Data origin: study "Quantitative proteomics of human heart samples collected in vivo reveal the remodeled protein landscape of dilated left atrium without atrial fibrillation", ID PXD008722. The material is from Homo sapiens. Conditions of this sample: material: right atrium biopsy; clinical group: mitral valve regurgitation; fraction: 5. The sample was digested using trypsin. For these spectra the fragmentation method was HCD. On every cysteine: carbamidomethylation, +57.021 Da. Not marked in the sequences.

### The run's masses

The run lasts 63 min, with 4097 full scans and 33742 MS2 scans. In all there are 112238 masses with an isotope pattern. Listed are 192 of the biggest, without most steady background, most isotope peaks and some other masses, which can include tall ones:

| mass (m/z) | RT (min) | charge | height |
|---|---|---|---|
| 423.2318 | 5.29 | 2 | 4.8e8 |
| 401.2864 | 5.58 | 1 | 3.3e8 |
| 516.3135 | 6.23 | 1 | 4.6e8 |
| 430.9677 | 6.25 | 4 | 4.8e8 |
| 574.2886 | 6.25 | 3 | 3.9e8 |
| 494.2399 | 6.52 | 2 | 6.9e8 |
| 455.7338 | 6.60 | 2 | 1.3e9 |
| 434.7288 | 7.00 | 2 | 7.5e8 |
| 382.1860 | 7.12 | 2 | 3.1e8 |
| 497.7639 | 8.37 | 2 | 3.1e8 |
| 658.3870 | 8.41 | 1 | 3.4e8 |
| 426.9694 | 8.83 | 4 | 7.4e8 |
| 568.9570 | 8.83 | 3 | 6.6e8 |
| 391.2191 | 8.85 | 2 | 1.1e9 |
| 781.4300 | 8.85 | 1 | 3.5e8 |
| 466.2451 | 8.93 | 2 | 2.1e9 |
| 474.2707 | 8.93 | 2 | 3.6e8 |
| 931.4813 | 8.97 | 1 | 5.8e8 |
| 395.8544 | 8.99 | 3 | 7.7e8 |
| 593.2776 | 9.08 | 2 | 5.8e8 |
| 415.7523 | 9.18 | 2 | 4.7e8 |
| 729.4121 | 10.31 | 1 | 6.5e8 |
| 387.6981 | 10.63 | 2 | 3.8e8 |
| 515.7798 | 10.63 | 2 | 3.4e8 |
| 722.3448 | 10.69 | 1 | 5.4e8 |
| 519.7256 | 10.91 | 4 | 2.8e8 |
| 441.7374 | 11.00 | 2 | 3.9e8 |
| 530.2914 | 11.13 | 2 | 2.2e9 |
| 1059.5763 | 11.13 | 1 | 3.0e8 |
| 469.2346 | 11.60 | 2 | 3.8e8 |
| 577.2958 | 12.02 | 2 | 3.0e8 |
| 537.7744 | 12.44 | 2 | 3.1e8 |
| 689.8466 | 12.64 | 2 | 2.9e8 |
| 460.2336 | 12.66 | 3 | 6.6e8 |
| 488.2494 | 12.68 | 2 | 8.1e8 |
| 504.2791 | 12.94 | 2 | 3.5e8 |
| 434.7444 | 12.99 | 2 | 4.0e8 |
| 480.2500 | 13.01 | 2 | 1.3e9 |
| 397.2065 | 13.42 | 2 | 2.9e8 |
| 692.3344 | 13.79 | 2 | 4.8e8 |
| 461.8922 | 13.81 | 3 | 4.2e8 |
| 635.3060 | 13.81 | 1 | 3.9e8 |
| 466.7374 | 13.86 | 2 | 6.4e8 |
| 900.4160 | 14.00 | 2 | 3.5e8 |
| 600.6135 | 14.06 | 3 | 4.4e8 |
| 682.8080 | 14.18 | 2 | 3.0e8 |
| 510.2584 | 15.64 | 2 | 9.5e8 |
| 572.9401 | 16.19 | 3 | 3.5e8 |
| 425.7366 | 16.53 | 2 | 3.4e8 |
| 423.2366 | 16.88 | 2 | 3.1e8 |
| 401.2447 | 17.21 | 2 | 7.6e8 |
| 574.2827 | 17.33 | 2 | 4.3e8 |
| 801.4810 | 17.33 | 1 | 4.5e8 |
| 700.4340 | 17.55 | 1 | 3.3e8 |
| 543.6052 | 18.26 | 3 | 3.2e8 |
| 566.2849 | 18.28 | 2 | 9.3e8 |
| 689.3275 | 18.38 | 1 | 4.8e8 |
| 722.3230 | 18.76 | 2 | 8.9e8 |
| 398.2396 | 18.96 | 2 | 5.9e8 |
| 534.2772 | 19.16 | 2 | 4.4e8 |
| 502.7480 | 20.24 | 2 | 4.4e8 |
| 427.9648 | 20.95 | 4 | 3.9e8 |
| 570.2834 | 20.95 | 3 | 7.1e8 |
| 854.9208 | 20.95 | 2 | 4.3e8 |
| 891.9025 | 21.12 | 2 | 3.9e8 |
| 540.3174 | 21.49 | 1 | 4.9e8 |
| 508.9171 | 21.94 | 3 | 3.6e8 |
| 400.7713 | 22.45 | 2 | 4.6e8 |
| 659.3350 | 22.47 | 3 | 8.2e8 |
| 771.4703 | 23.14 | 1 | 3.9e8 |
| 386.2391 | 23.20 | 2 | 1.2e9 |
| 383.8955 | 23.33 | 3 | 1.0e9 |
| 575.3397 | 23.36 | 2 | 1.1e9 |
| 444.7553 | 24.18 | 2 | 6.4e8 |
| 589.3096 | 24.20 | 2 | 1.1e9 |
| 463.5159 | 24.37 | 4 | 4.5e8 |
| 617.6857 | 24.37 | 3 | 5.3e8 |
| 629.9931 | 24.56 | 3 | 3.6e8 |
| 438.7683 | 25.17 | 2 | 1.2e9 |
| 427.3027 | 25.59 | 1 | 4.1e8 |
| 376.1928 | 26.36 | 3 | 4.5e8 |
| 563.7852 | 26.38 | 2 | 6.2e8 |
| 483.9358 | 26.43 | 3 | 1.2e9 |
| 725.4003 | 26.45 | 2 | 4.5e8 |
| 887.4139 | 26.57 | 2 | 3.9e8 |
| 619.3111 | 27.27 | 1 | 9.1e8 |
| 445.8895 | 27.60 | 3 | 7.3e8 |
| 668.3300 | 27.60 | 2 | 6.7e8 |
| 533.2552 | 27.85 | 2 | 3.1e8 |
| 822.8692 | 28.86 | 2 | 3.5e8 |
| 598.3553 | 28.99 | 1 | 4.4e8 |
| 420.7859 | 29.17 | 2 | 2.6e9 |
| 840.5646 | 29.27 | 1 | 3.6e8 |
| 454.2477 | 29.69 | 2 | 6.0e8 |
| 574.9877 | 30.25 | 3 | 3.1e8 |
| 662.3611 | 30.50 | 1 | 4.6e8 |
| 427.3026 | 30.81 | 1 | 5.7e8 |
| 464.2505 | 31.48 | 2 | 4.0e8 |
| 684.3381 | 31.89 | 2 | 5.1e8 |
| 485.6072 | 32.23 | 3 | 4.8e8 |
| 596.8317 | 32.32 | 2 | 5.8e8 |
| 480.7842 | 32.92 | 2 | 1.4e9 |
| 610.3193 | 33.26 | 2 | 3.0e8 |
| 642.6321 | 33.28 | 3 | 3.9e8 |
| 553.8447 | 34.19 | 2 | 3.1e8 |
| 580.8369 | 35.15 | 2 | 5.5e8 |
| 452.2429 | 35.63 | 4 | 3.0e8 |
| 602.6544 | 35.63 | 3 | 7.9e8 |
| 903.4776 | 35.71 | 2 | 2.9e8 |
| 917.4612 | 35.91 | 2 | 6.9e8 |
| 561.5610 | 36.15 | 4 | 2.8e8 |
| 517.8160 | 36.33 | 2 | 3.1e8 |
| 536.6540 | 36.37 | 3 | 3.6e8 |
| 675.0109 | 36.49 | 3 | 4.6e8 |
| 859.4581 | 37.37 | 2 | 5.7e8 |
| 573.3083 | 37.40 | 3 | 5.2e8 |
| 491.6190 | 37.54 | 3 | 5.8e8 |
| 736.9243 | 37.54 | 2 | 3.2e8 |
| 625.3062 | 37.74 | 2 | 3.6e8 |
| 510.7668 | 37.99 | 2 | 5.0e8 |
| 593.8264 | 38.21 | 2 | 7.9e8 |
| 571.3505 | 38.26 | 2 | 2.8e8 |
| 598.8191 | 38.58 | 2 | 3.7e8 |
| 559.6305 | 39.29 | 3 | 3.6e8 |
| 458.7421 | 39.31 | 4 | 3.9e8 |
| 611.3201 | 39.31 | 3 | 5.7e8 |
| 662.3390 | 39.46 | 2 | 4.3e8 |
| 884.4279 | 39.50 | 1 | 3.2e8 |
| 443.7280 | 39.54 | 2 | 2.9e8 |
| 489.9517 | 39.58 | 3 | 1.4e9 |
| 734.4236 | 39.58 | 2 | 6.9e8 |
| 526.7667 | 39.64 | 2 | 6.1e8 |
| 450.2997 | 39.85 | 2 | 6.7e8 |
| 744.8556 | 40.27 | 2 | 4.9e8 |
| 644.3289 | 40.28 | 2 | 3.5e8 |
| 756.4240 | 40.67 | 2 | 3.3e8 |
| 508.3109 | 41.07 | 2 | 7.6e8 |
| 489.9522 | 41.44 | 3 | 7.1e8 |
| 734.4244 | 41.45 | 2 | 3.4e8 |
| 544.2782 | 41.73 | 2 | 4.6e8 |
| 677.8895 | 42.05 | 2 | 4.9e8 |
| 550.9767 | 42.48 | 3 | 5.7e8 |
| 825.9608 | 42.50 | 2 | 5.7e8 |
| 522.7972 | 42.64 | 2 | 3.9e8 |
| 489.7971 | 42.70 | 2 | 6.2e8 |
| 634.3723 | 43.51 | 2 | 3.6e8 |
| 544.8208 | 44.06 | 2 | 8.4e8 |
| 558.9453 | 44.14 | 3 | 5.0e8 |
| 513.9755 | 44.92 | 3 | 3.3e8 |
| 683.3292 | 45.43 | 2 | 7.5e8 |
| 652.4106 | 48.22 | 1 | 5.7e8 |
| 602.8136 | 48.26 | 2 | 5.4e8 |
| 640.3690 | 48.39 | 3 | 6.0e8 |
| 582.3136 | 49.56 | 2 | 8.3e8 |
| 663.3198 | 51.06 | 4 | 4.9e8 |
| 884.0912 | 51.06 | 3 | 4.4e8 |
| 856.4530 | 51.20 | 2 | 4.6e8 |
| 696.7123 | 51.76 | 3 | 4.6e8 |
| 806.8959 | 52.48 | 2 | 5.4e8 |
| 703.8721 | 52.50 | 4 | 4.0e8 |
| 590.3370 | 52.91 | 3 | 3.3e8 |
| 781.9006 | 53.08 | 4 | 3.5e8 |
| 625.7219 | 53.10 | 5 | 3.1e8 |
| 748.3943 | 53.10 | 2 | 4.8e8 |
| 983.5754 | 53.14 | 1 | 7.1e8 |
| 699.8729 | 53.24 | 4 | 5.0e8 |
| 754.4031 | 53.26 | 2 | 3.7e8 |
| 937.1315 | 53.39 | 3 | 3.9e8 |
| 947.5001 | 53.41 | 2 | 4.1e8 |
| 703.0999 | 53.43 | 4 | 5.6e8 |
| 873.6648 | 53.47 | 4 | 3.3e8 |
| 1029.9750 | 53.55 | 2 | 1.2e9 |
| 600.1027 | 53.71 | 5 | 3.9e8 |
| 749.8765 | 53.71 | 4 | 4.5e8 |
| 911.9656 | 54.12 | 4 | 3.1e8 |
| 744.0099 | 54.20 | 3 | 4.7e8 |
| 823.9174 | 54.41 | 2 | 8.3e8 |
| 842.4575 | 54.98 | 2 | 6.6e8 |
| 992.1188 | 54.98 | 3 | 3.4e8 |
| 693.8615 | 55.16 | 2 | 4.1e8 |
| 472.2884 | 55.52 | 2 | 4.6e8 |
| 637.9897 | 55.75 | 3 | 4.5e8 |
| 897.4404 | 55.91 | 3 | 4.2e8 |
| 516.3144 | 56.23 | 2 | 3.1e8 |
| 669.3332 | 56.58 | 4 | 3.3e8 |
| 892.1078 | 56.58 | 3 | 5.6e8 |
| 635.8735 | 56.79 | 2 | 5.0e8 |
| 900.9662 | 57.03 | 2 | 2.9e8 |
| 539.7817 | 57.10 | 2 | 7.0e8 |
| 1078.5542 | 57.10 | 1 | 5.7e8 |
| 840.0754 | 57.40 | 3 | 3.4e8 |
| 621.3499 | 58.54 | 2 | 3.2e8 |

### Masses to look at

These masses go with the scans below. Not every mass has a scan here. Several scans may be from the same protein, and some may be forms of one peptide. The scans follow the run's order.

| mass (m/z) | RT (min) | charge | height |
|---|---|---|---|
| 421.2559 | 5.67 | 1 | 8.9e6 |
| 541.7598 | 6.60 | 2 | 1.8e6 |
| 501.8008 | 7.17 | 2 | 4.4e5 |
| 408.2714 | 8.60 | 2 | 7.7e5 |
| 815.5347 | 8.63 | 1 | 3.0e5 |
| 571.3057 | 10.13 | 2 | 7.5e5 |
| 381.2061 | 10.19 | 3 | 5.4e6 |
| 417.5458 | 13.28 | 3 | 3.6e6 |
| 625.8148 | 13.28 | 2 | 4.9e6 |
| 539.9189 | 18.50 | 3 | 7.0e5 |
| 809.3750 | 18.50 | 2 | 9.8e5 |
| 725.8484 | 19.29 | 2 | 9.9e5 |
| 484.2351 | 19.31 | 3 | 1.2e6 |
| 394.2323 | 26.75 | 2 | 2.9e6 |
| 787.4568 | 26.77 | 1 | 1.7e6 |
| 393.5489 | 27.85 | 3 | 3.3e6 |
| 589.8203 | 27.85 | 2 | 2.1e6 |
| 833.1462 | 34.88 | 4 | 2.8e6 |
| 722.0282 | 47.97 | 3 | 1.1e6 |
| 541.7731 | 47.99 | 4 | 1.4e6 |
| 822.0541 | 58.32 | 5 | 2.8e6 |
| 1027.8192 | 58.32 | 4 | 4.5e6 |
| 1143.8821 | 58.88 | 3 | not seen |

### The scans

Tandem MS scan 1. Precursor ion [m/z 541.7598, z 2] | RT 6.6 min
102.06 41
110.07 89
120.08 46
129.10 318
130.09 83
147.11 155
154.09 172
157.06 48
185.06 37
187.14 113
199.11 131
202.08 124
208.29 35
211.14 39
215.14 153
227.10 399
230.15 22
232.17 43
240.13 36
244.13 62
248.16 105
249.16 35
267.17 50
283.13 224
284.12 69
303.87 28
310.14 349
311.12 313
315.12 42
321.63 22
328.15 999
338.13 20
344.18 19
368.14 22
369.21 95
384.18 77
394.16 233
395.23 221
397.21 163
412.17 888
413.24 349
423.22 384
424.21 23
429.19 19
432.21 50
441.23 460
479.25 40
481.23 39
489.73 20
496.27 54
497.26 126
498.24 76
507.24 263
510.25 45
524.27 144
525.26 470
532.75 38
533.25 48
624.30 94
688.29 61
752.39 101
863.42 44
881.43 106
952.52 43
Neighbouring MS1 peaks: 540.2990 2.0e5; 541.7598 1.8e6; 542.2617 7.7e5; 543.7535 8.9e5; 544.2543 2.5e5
Leading candidate: SNEKNDFTK (confidence 99%)
Marked peaks: 102.06 [Imm-E], 120.08 [Imm-F], 129.10 [y1-H2O], 130.09 [y1-NH3], 147.11 [y1], 185.06 [b2-NH3], 202.08 [b2], 230.15 [y2-H2O], 248.16 [y2], 395.23 [y3], 432.21 [y7-H2O++], 489.73 [y8-NH3++], 498.24 [y8++], 510.25 [y4], 532.75 [precursor-H2O++], 533.25 [precursor-NH3++], 624.30 [y5], 688.29 [b6], 752.39 [y6], 863.42 [y7-H2O], 881.43 [y7]

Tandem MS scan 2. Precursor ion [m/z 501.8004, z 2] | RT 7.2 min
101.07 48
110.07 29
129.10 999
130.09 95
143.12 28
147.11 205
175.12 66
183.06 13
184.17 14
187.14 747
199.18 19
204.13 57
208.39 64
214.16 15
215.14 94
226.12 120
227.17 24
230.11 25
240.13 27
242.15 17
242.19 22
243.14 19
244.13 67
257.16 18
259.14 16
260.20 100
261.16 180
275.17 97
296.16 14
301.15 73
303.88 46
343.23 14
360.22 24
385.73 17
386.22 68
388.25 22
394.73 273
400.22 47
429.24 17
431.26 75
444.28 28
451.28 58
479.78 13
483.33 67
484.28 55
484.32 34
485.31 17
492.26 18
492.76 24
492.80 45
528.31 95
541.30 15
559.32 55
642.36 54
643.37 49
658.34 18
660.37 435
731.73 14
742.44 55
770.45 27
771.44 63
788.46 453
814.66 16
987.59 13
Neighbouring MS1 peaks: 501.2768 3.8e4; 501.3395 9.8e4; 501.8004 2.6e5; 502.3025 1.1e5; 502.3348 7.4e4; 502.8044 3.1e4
Leading candidate: TLKTQAVNK (confidence 99%)
Marked peaks: 101.07 [Imm-Q], 129.10 [y1-H2O], 130.09 [y1-NH3], 147.11 [y1], 187.14 [a2], 215.14 [b2], 230.11 [int TQ], 242.19 [int LK], 243.14 [y2-H2O], 244.13 [y2-NH3], 261.16 [y2], 301.15 [int TQA], 343.23 [b3], 360.22 [y3], 385.73 [y7-H2O++], 386.22 [y7-NH3++], 394.73 [y7++], 400.22 [int TQAV], 429.24 [int KTQA], 431.26 [y4], 444.28 [b4], 451.28 [y8++], 492.80 [precursor-H2O++], 559.32 [y5], 642.36 [y6-H2O], 643.37 [b6], 660.37 [y6], 742.44 [b7], 770.45 [y7-H2O], 771.44 [y7-NH3], 788.46 [y7]

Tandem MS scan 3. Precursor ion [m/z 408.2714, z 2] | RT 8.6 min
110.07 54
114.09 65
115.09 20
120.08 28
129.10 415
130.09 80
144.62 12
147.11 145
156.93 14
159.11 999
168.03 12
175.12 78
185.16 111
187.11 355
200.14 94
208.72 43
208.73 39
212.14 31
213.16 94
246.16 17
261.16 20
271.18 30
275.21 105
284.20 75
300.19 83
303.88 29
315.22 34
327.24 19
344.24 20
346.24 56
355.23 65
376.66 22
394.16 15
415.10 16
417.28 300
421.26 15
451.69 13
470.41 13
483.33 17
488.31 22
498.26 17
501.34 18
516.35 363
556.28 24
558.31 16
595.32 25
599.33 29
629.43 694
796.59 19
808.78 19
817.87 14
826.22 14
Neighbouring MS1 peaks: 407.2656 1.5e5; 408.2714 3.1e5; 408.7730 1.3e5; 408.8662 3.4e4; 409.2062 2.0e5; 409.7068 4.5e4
Leading candidate: SVIVAAKK (confidence 99%)
Marked peaks: 129.10 [y1-H2O], 130.09 [y1-NH3], 147.11 [y1], 159.11 [a2], 185.16 [int VI-CO], 187.11 [b2], 200.14 [int AK], 213.16 [int VI], 271.18 [int AAK], 275.21 [y2], 284.20 [int IVA], 300.19 [b3], 315.22 [y6++], 346.24 [y3], 355.23 [int IVAA], 417.28 [y4], 516.35 [y5], 629.43 [y6]

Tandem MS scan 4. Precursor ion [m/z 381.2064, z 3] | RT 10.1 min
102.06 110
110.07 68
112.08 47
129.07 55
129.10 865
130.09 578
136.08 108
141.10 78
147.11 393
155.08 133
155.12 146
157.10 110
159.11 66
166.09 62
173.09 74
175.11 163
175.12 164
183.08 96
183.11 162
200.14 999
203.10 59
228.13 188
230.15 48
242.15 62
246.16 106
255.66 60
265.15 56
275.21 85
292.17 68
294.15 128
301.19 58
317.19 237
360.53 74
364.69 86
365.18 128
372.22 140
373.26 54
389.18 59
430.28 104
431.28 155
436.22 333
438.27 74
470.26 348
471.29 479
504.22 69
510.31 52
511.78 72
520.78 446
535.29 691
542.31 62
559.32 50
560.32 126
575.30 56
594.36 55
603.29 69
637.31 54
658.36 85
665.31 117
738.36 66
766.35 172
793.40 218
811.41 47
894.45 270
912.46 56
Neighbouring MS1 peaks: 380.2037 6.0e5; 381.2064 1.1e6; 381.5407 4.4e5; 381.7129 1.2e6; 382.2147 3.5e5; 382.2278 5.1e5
Leading candidate: TTMRDVYKK (confidence 99%)
Marked peaks: 129.10 [y1-H2O], 130.09 [y1-NH3], 136.08 [Imm-Y], 147.11 [y1], 175.11 [a2], 203.10 [b2], 275.21 [y2], 438.27 [y3], 470.26 [y7++], 504.22 [int TMRD], 511.78 [y8-H2O++], 520.78 [y8++]

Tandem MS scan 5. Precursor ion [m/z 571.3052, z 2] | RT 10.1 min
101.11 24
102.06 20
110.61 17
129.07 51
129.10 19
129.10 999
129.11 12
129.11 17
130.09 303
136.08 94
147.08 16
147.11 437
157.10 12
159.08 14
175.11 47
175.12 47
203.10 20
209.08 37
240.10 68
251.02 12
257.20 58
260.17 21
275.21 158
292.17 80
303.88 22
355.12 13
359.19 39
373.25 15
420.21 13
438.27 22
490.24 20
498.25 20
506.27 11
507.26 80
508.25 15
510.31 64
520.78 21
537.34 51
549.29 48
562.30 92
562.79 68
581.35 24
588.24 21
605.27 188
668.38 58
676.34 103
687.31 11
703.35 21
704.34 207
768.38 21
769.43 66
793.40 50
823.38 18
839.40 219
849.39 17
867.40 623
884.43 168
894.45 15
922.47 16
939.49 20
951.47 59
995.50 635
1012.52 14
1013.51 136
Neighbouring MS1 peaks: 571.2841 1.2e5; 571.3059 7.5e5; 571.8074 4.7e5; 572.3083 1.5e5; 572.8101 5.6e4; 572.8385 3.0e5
Same neutral mass as scan 4, in a different charge state and at about the same time. Recurring here: scan 4's b2, y1, y2, y3 and y8++.
Leading candidate: TTMRDVYKK (confidence 99%)
Marked peaks: 101.11 [Imm-K], 129.10 [y1-H2O], 130.09 [y1-NH3], 136.08 [Imm-Y], 147.11 [y1], 175.11 [a2], 203.10 [b2], 257.20 [y2-H2O], 275.21 [y2], 292.17 [int YK], 438.27 [y3], 490.24 [b4], 498.25 [b8++], 520.78 [y8++], 537.34 [y4], 562.30 [precursor-H2O++], 562.79 [precursor-NH3++], 588.24 [b5-NH3], 605.27 [b5], 676.34 [a6], 687.31 [b6-NH3], 704.34 [b6], 839.40 [a7], 849.39 [b7-H2O], 867.40 [b7], 922.47 [y7-NH3], 995.50 [b8]

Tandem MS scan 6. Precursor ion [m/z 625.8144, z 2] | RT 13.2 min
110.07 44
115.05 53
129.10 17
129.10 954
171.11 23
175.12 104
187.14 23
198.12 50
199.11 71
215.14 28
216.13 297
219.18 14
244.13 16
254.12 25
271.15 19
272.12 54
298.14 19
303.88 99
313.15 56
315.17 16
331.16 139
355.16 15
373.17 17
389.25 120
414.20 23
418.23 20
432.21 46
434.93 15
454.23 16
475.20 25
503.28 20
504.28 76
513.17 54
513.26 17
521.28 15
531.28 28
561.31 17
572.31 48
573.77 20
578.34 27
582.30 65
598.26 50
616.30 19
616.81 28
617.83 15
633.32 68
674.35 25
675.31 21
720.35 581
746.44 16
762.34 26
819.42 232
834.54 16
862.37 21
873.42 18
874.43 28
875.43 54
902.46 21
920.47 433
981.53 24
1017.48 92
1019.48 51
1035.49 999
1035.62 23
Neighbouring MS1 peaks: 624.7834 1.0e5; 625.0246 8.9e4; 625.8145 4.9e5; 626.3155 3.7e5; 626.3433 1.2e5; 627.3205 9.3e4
Leading candidate: SKDTVSEDTIR (confidence 99%)
Marked peaks: 175.12 [y1], 187.14 [int TI-CO], 198.12 [b2-H2O], 199.11 [b2-NH3], 215.14 [int TI], 216.13 [b2], 244.13 [int KD], 313.15 [b3-H2O], 331.16 [b3], 389.25 [y3], 414.20 [b4-H2O], 432.21 [b4], 503.28 [a5], 504.28 [y4], 513.26 [b5-H2O], 531.28 [b5], 582.30 [y10++], 616.30 [y5-NH3], 616.81 [precursor-H2O++], 633.32 [y5], 720.35 [y6], 819.42 [y7], 862.37 [b8], 902.46 [y8-H2O], 920.47 [y8], 1017.48 [y9-H2O], 1035.49 [y9]

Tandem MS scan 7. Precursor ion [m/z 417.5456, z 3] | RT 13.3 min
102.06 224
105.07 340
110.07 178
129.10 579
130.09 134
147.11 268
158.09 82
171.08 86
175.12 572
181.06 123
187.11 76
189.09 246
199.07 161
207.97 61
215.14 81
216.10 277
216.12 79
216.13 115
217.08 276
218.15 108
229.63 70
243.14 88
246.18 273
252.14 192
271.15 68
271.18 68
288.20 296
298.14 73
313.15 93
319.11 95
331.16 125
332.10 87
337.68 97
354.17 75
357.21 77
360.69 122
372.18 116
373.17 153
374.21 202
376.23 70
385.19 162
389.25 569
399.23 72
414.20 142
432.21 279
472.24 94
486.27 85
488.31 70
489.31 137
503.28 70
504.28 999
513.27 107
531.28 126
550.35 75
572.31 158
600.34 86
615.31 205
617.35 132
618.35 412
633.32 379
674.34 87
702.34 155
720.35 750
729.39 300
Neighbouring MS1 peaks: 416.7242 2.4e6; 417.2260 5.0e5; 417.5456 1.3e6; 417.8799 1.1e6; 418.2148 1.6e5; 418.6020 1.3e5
Same neutral mass as scan 6, in a different charge state and at about the same time. Shared peaks include scan 6's b3, b4, b5, y1, y3, y4, y5 and y6.
Leading candidate: SKDTVSEDTIR (confidence 99%)
Marked peaks: 102.06 [Imm-E], 158.09 [y1-NH3], 175.12 [y1], 187.11 [int VS], 189.09 [int DT-CO], 199.07 [int DT-H2O], 215.14 [int TI], 216.13 [b2], 217.08 [int DT], 271.18 [y2-NH3], 288.20 [y2], 313.15 [b3-H2O], 331.16 [b3], 389.25 [y3], 414.20 [b4-H2O], 432.21 [b4], 486.27 [y4-H2O], 503.28 [a5], 504.28 [y4], 513.27 [b5-H2O], 531.28 [b5], 615.31 [y5-H2O], 633.32 [y5], 702.34 [y6-H2O], 720.35 [y6]

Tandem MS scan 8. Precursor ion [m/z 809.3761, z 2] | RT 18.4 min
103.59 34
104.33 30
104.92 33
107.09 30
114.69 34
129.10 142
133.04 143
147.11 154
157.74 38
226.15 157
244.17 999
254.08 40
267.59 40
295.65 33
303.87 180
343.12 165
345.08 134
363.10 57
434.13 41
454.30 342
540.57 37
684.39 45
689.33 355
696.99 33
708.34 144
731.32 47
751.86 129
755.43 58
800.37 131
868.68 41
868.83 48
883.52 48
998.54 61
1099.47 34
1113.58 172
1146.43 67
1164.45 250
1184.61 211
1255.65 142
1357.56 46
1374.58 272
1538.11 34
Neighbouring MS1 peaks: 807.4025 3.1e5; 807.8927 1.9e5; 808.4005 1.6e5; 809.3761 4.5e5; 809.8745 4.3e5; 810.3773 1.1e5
Leading candidate: N[Deamidated]SCAADDKATEPLPK (confidence 99%)
Marked peaks: 129.10 [y1-H2O], 133.04 [Imm-C(cam)], 147.11 [y1], 226.15 [y2-H2O], 244.17 [y2], 345.08 [b3-H2O], 363.10 [b3], 434.13 [b4], 454.30 [y4], 684.39 [y6], 708.34 [y13++], 751.86 [y14++], 755.43 [y7], 800.37 [precursor-H2O++], 883.52 [y8], 998.54 [y9], 1113.58 [y10], 1146.43 [b11-H2O], 1164.45 [b11], 1184.61 [y11], 1255.65 [y12], 1357.56 [b13-NH3], 1374.58 [b13]

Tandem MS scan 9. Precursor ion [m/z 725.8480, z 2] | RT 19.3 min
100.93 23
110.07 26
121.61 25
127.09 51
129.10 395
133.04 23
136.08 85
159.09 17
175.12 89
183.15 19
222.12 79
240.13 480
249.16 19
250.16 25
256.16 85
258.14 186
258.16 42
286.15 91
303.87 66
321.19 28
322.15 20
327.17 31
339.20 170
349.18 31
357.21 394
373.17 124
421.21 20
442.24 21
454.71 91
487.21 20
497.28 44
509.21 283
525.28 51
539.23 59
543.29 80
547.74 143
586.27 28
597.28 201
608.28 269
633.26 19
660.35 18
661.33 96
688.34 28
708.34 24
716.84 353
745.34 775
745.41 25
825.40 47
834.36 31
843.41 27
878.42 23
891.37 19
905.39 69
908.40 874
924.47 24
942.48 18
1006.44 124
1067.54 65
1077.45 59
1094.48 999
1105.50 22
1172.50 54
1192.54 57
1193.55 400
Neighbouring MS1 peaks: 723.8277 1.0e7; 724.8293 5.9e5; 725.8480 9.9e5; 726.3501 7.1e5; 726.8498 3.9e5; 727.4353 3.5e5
Leading candidate: EKVWYHVCSSR (confidence 99%)
Marked peaks: 110.07 [Imm-H], 133.04 [Imm-C(cam)], 136.08 [Imm-Y], 159.09 [Imm-W], 175.12 [y1], 240.13 [b2-H2O], 258.14 [b2], 258.16 [int VW-CO], 286.15 [int VW], 339.20 [b3-H2O], 349.18 [y3], 357.21 [b3], 373.17 [y6++], 454.71 [y7++], 487.21 [int WYH], 509.21 [y4], 525.28 [b4-H2O], 539.23 [y8-NH3++], 543.29 [b4], 547.74 [y8++], 586.27 [b9-H2O++], 597.28 [y9++], 608.28 [y5], 661.33 [y10++], 688.34 [b5-H2O], 716.84 [precursor-H2O++], 745.34 [y6], 825.40 [b6-H2O], 843.41 [b6], 908.40 [y7], 924.47 [b7-H2O], 942.48 [b7], 1077.45 [y8-NH3], 1094.48 [y8], 1193.55 [y9]

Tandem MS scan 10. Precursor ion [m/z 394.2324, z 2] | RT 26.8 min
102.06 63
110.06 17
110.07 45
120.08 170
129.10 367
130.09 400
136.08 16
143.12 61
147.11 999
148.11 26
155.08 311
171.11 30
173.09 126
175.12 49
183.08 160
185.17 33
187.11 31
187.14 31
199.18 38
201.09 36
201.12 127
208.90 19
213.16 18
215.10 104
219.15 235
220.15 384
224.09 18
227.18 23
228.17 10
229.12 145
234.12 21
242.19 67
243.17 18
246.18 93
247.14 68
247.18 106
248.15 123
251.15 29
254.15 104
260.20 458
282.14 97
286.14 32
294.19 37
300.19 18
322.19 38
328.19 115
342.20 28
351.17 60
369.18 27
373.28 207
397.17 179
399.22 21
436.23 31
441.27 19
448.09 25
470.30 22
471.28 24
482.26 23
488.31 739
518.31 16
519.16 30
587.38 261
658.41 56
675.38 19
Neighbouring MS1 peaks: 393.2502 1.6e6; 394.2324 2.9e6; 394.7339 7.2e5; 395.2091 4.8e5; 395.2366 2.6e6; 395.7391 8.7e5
Leading candidate: EAVDILK (confidence 99%)
Marked peaks: 102.06 [a1], 129.10 [y1-H2O], 130.09 [y1-NH3], 143.12 [int AV-CO], 147.11 [y1], 171.11 [int AV], 173.09 [a2], 183.08 [b2-H2O], 187.11 [int VD-CO], 199.18 [int IL-CO], 201.09 [b2], 201.12 [int DI-CO], 215.10 [int VD], 227.18 [int IL], 229.12 [int DI], 242.19 [y2-H2O], 243.17 [y2-NH3], 260.20 [y2], 282.14 [b3-H2O], 286.14 [int AVD], 294.19 [y5++], 328.19 [int VDI], 342.20 [int DIL], 373.28 [y3], 397.17 [b4-H2O], 399.22 [int AVDI], 441.27 [int VDIL], 470.30 [y4-H2O], 471.28 [y4-NH3], 488.31 [y4], 587.38 [y5], 658.41 [y6]

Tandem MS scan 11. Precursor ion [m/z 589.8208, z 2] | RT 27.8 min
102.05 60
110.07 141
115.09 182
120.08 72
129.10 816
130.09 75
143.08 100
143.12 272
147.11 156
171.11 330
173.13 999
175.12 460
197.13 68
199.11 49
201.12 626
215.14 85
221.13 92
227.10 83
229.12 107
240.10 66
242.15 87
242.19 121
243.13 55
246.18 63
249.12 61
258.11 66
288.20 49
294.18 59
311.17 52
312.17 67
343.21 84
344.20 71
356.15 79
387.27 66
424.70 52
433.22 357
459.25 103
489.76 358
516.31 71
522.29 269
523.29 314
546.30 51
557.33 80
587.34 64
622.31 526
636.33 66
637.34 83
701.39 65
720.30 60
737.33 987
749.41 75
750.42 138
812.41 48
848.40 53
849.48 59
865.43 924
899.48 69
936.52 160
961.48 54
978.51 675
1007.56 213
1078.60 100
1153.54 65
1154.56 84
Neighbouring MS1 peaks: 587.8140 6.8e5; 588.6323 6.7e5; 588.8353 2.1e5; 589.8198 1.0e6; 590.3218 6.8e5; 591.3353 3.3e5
Leading candidate: SIIKDYFHR (confidence 99%)
Marked peaks: 110.07 [Imm-H], 120.08 [Imm-F], 173.13 [a2], 175.12 [y1], 201.12 [b2], 242.19 [int IK], 312.17 [y2], 424.70 [y6-NH3++], 433.22 [y6++], 459.25 [y3], 489.76 [y7++], 546.30 [y8++], 557.33 [b5], 622.31 [y4], 720.30 [y5-NH3], 737.33 [y5], 848.40 [y6-NH3], 865.43 [y6], 961.48 [y7-NH3], 978.51 [y7]

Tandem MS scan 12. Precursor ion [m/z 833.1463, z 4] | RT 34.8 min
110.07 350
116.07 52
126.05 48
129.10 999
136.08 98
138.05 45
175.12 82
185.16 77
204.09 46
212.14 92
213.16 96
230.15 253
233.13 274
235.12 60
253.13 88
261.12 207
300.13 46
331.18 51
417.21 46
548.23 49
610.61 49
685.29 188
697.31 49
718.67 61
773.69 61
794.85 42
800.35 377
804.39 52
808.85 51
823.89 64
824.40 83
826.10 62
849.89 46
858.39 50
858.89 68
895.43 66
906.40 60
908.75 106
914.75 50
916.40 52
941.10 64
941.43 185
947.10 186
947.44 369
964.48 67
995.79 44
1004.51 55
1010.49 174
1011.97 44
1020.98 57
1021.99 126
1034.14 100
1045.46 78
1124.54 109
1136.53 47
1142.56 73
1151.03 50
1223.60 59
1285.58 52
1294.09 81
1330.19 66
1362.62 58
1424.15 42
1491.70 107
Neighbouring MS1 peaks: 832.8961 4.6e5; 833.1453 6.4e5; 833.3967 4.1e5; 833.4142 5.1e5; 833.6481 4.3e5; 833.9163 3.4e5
Leading candidate: no reliable match

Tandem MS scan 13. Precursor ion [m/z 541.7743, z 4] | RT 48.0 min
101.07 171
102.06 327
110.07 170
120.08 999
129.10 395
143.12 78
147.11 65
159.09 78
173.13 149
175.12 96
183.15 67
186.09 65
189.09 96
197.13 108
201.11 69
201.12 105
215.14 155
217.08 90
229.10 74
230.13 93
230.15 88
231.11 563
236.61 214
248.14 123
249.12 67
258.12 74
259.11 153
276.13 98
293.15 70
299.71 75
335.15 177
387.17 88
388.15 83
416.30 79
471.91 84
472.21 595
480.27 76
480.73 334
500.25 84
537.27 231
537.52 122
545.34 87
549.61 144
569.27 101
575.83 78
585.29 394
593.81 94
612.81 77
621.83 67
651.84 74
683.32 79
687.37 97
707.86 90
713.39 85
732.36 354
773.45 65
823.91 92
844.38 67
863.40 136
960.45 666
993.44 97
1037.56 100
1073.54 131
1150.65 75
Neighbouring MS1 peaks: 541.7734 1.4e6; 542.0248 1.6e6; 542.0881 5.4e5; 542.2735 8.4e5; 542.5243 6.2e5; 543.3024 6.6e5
Leading candidate: QFELSEQTKLPMFLHCR (confidence 99%)
Marked peaks: 101.07 [a1], 102.06 [Imm-E], 110.07 [Imm-H], 120.08 [Imm-F], 175.12 [y1], 189.09 [int SE-CO], 201.11 [int PM-CO], 217.08 [int SE], 229.10 [int PM], 230.15 [int TK], 236.61 [y3++], 248.14 [a2], 258.12 [b2-H2O], 259.11 [b2-NH3], 276.13 [b2], 293.15 [y4++], 335.15 [y2], 387.17 [b3-H2O], 388.15 [b3-NH3], 472.21 [y3], 480.73 [y7++], 500.25 [b4-H2O], 537.27 [y8++], 537.52 [precursor-NH3++++], 549.61 [y13+++], 585.29 [y4], 593.81 [b10-H2O++], 651.84 [y10++], 707.86 [b12-H2O++], 732.36 [y5], 823.91 [y13++], 844.38 [b7-H2O], 863.40 [y6], 960.45 [y7], 1073.54 [y8]
Looks chimeric with: VTFQLTYEEVLKR, charge 3, m/z 542.64; its peaks: 201.12 [b2], 416.30 [y3], 773.45 [y6], 1037.56 [y8], 1150.65 [y9]

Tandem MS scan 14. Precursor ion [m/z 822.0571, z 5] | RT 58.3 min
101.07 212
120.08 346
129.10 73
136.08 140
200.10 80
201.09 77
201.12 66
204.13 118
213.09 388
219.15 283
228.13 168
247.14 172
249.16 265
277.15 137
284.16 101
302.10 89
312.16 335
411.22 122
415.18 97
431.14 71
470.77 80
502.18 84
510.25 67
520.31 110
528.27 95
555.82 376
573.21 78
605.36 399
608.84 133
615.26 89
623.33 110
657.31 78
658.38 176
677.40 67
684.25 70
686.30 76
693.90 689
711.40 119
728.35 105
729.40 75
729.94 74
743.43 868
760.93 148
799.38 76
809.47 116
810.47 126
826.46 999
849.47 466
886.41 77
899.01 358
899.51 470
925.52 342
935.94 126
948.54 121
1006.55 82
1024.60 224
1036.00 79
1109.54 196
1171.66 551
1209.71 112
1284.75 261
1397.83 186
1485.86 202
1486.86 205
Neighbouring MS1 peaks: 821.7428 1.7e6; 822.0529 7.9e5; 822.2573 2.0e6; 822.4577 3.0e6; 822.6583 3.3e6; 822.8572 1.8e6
Leading candidate: YLPGHKLPPNVVAVPDVVQAAEDADILIFVVPHQFIGK (confidence 90%)
Marked peaks: 101.07 [Imm-Q], 120.08 [Imm-F], 129.10 [y1-H2O], 136.08 [Imm-Y], 200.10 [int QA], 201.09 [int AE], 204.13 [y2], 213.09 [int PD], 219.15 [int FV-CO], 228.13 [int VQ], 247.14 [int FV], 249.16 [a2], 277.15 [b2], 302.10 [int DAD], 312.16 [int VPD], 411.22 [int VPDV], 415.18 [int DADI], 431.14 [int EDAD], 510.25 [int PHQF], 608.84 [b11++], 623.33 [int PHQFI], 658.38 [b12++], 693.90 [b13++], 729.40 [y6], 743.43 [b14++], 809.47 [b7], 826.46 [y7], 849.47 [b16++], 899.01 [b17++], 899.51 [b17++ M+1], 925.52 [y8], 948.54 [b18++], 1006.55 [y18++], 1024.60 [y9], 1171.66 [y10], 1284.75 [y11], 1397.83 [y12], 1485.86 [b14], 1486.86 [b14 M+1]

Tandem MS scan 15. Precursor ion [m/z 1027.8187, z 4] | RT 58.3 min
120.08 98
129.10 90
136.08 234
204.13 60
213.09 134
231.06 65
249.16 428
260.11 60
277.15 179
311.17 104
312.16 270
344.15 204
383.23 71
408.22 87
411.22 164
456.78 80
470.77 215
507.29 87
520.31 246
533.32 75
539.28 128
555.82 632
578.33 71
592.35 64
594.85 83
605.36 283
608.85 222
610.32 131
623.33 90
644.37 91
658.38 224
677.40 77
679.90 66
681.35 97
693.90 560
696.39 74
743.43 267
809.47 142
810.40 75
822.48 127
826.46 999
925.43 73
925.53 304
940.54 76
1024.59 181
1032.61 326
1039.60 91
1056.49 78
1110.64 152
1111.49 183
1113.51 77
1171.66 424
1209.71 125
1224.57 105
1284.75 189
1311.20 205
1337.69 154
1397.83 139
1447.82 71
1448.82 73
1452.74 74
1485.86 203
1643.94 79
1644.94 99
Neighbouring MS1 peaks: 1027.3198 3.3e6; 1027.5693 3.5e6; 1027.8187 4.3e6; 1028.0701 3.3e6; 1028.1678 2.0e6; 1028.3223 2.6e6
Leading candidate: YLPGHKLPPNVVAVPDVVQAAEDADILIFVVPHQFIGK at M+2 (confidence 90%)
Marked peaks: 120.08 [Imm-F], 129.10 [y1-H2O], 136.08 [Imm-Y], 204.13 [y2], 213.09 [int PD], 249.16 [a2], 277.15 [b2], 311.17 [int PNV], 312.16 [int VPD], 408.22 [int PPNV], 411.22 [int VPDV], 507.29 [int PPNVV], 533.32 [int PGHKL], 539.28 [int PDVVQ], 578.33 [int PPNVVA], 592.35 [y5], 608.85 [b11++], 610.32 [int PDVVQA], 623.33 [int PHQFI], 658.38 [b12++], 693.90 [b13++], 696.39 [b6], 743.43 [b14++], 809.47 [b7], 826.46 [y7], 925.53 [y8], 1024.59 [y9], 1171.66 [y10], 1284.75 [y11], 1311.20 [y24++], 1397.83 [y12], 1485.86 [b14]

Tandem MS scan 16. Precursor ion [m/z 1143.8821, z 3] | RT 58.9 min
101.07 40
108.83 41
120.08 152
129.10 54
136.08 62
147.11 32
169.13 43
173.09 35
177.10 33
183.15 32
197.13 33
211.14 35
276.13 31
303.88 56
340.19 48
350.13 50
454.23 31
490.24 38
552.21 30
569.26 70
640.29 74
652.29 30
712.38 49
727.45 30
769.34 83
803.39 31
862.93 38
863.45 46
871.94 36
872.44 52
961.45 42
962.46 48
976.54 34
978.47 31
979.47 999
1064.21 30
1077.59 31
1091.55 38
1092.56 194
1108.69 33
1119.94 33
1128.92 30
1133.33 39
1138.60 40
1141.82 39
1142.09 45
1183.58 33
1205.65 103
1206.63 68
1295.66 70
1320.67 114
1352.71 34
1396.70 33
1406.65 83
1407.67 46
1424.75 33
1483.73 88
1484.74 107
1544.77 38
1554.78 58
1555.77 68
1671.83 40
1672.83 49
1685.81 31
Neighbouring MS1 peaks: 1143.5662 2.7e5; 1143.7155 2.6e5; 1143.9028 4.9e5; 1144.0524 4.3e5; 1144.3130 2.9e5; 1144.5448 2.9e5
Leading candidate: unknown

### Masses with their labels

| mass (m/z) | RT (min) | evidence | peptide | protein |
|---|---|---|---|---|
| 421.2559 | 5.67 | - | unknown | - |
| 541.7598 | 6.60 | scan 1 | SNEKNDFTK | LACTB |
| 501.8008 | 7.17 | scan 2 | TLKTQAVNK | ROCK2 (or a close relative) |
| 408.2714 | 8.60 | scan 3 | SVIVAAKK | LRBA |
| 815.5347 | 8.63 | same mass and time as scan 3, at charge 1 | SVIVAAKK | LRBA |
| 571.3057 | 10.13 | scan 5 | TTMRDVYKK | GDI2 |
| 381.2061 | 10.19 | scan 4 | TTMRDVYKK | GDI2 |
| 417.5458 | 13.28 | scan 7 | SKDTVSEDTIR | MRRF |
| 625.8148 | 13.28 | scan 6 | SKDTVSEDTIR | MRRF |
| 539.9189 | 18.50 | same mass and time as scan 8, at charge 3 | N[Deamidated]SCAADDKATEPLPK | GATM |
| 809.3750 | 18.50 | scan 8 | N[Deamidated]SCAADDKATEPLPK | GATM |
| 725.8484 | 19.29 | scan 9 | EKVWYHVCSSR | DDX1 |
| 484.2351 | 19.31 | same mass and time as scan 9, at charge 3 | EKVWYHVCSSR | DDX1 |
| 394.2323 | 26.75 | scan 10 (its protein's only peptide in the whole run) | EAVDILK | ADA (rests on one peptide) |
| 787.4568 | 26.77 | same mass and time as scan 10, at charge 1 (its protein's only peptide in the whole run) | EAVDILK | ADA (rests on one peptide) |
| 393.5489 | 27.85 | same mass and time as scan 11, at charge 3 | SIIKDYFHR | GATM |
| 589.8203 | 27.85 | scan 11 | SIIKDYFHR | GATM |
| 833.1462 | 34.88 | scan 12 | unknown | - |
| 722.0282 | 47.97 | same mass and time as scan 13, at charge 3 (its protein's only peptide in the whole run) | QFELSEQTKLPMFLHCR | TATDN1 (rests on one peptide) |
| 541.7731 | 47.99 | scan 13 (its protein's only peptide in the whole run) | QFELSEQTKLPMFLHCR | TATDN1 (rests on one peptide) |
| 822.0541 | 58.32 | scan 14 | YLPGHKLPPNVVAVPDVVQAAEDADILIFVVPHQFIGK | GPD1 |
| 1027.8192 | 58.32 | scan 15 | YLPGHKLPPNVVAVPDVVQAAEDADILIFVVPHQFIGK at M+2 | GPD1 |
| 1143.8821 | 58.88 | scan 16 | unknown | - |

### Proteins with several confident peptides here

- Scans 8 and 11: 2 peptides of Glycine amidinotransferase, mitochondrial (GATM, P50440). These scans cover residues 48-62 and 198-206 of its 423 residues.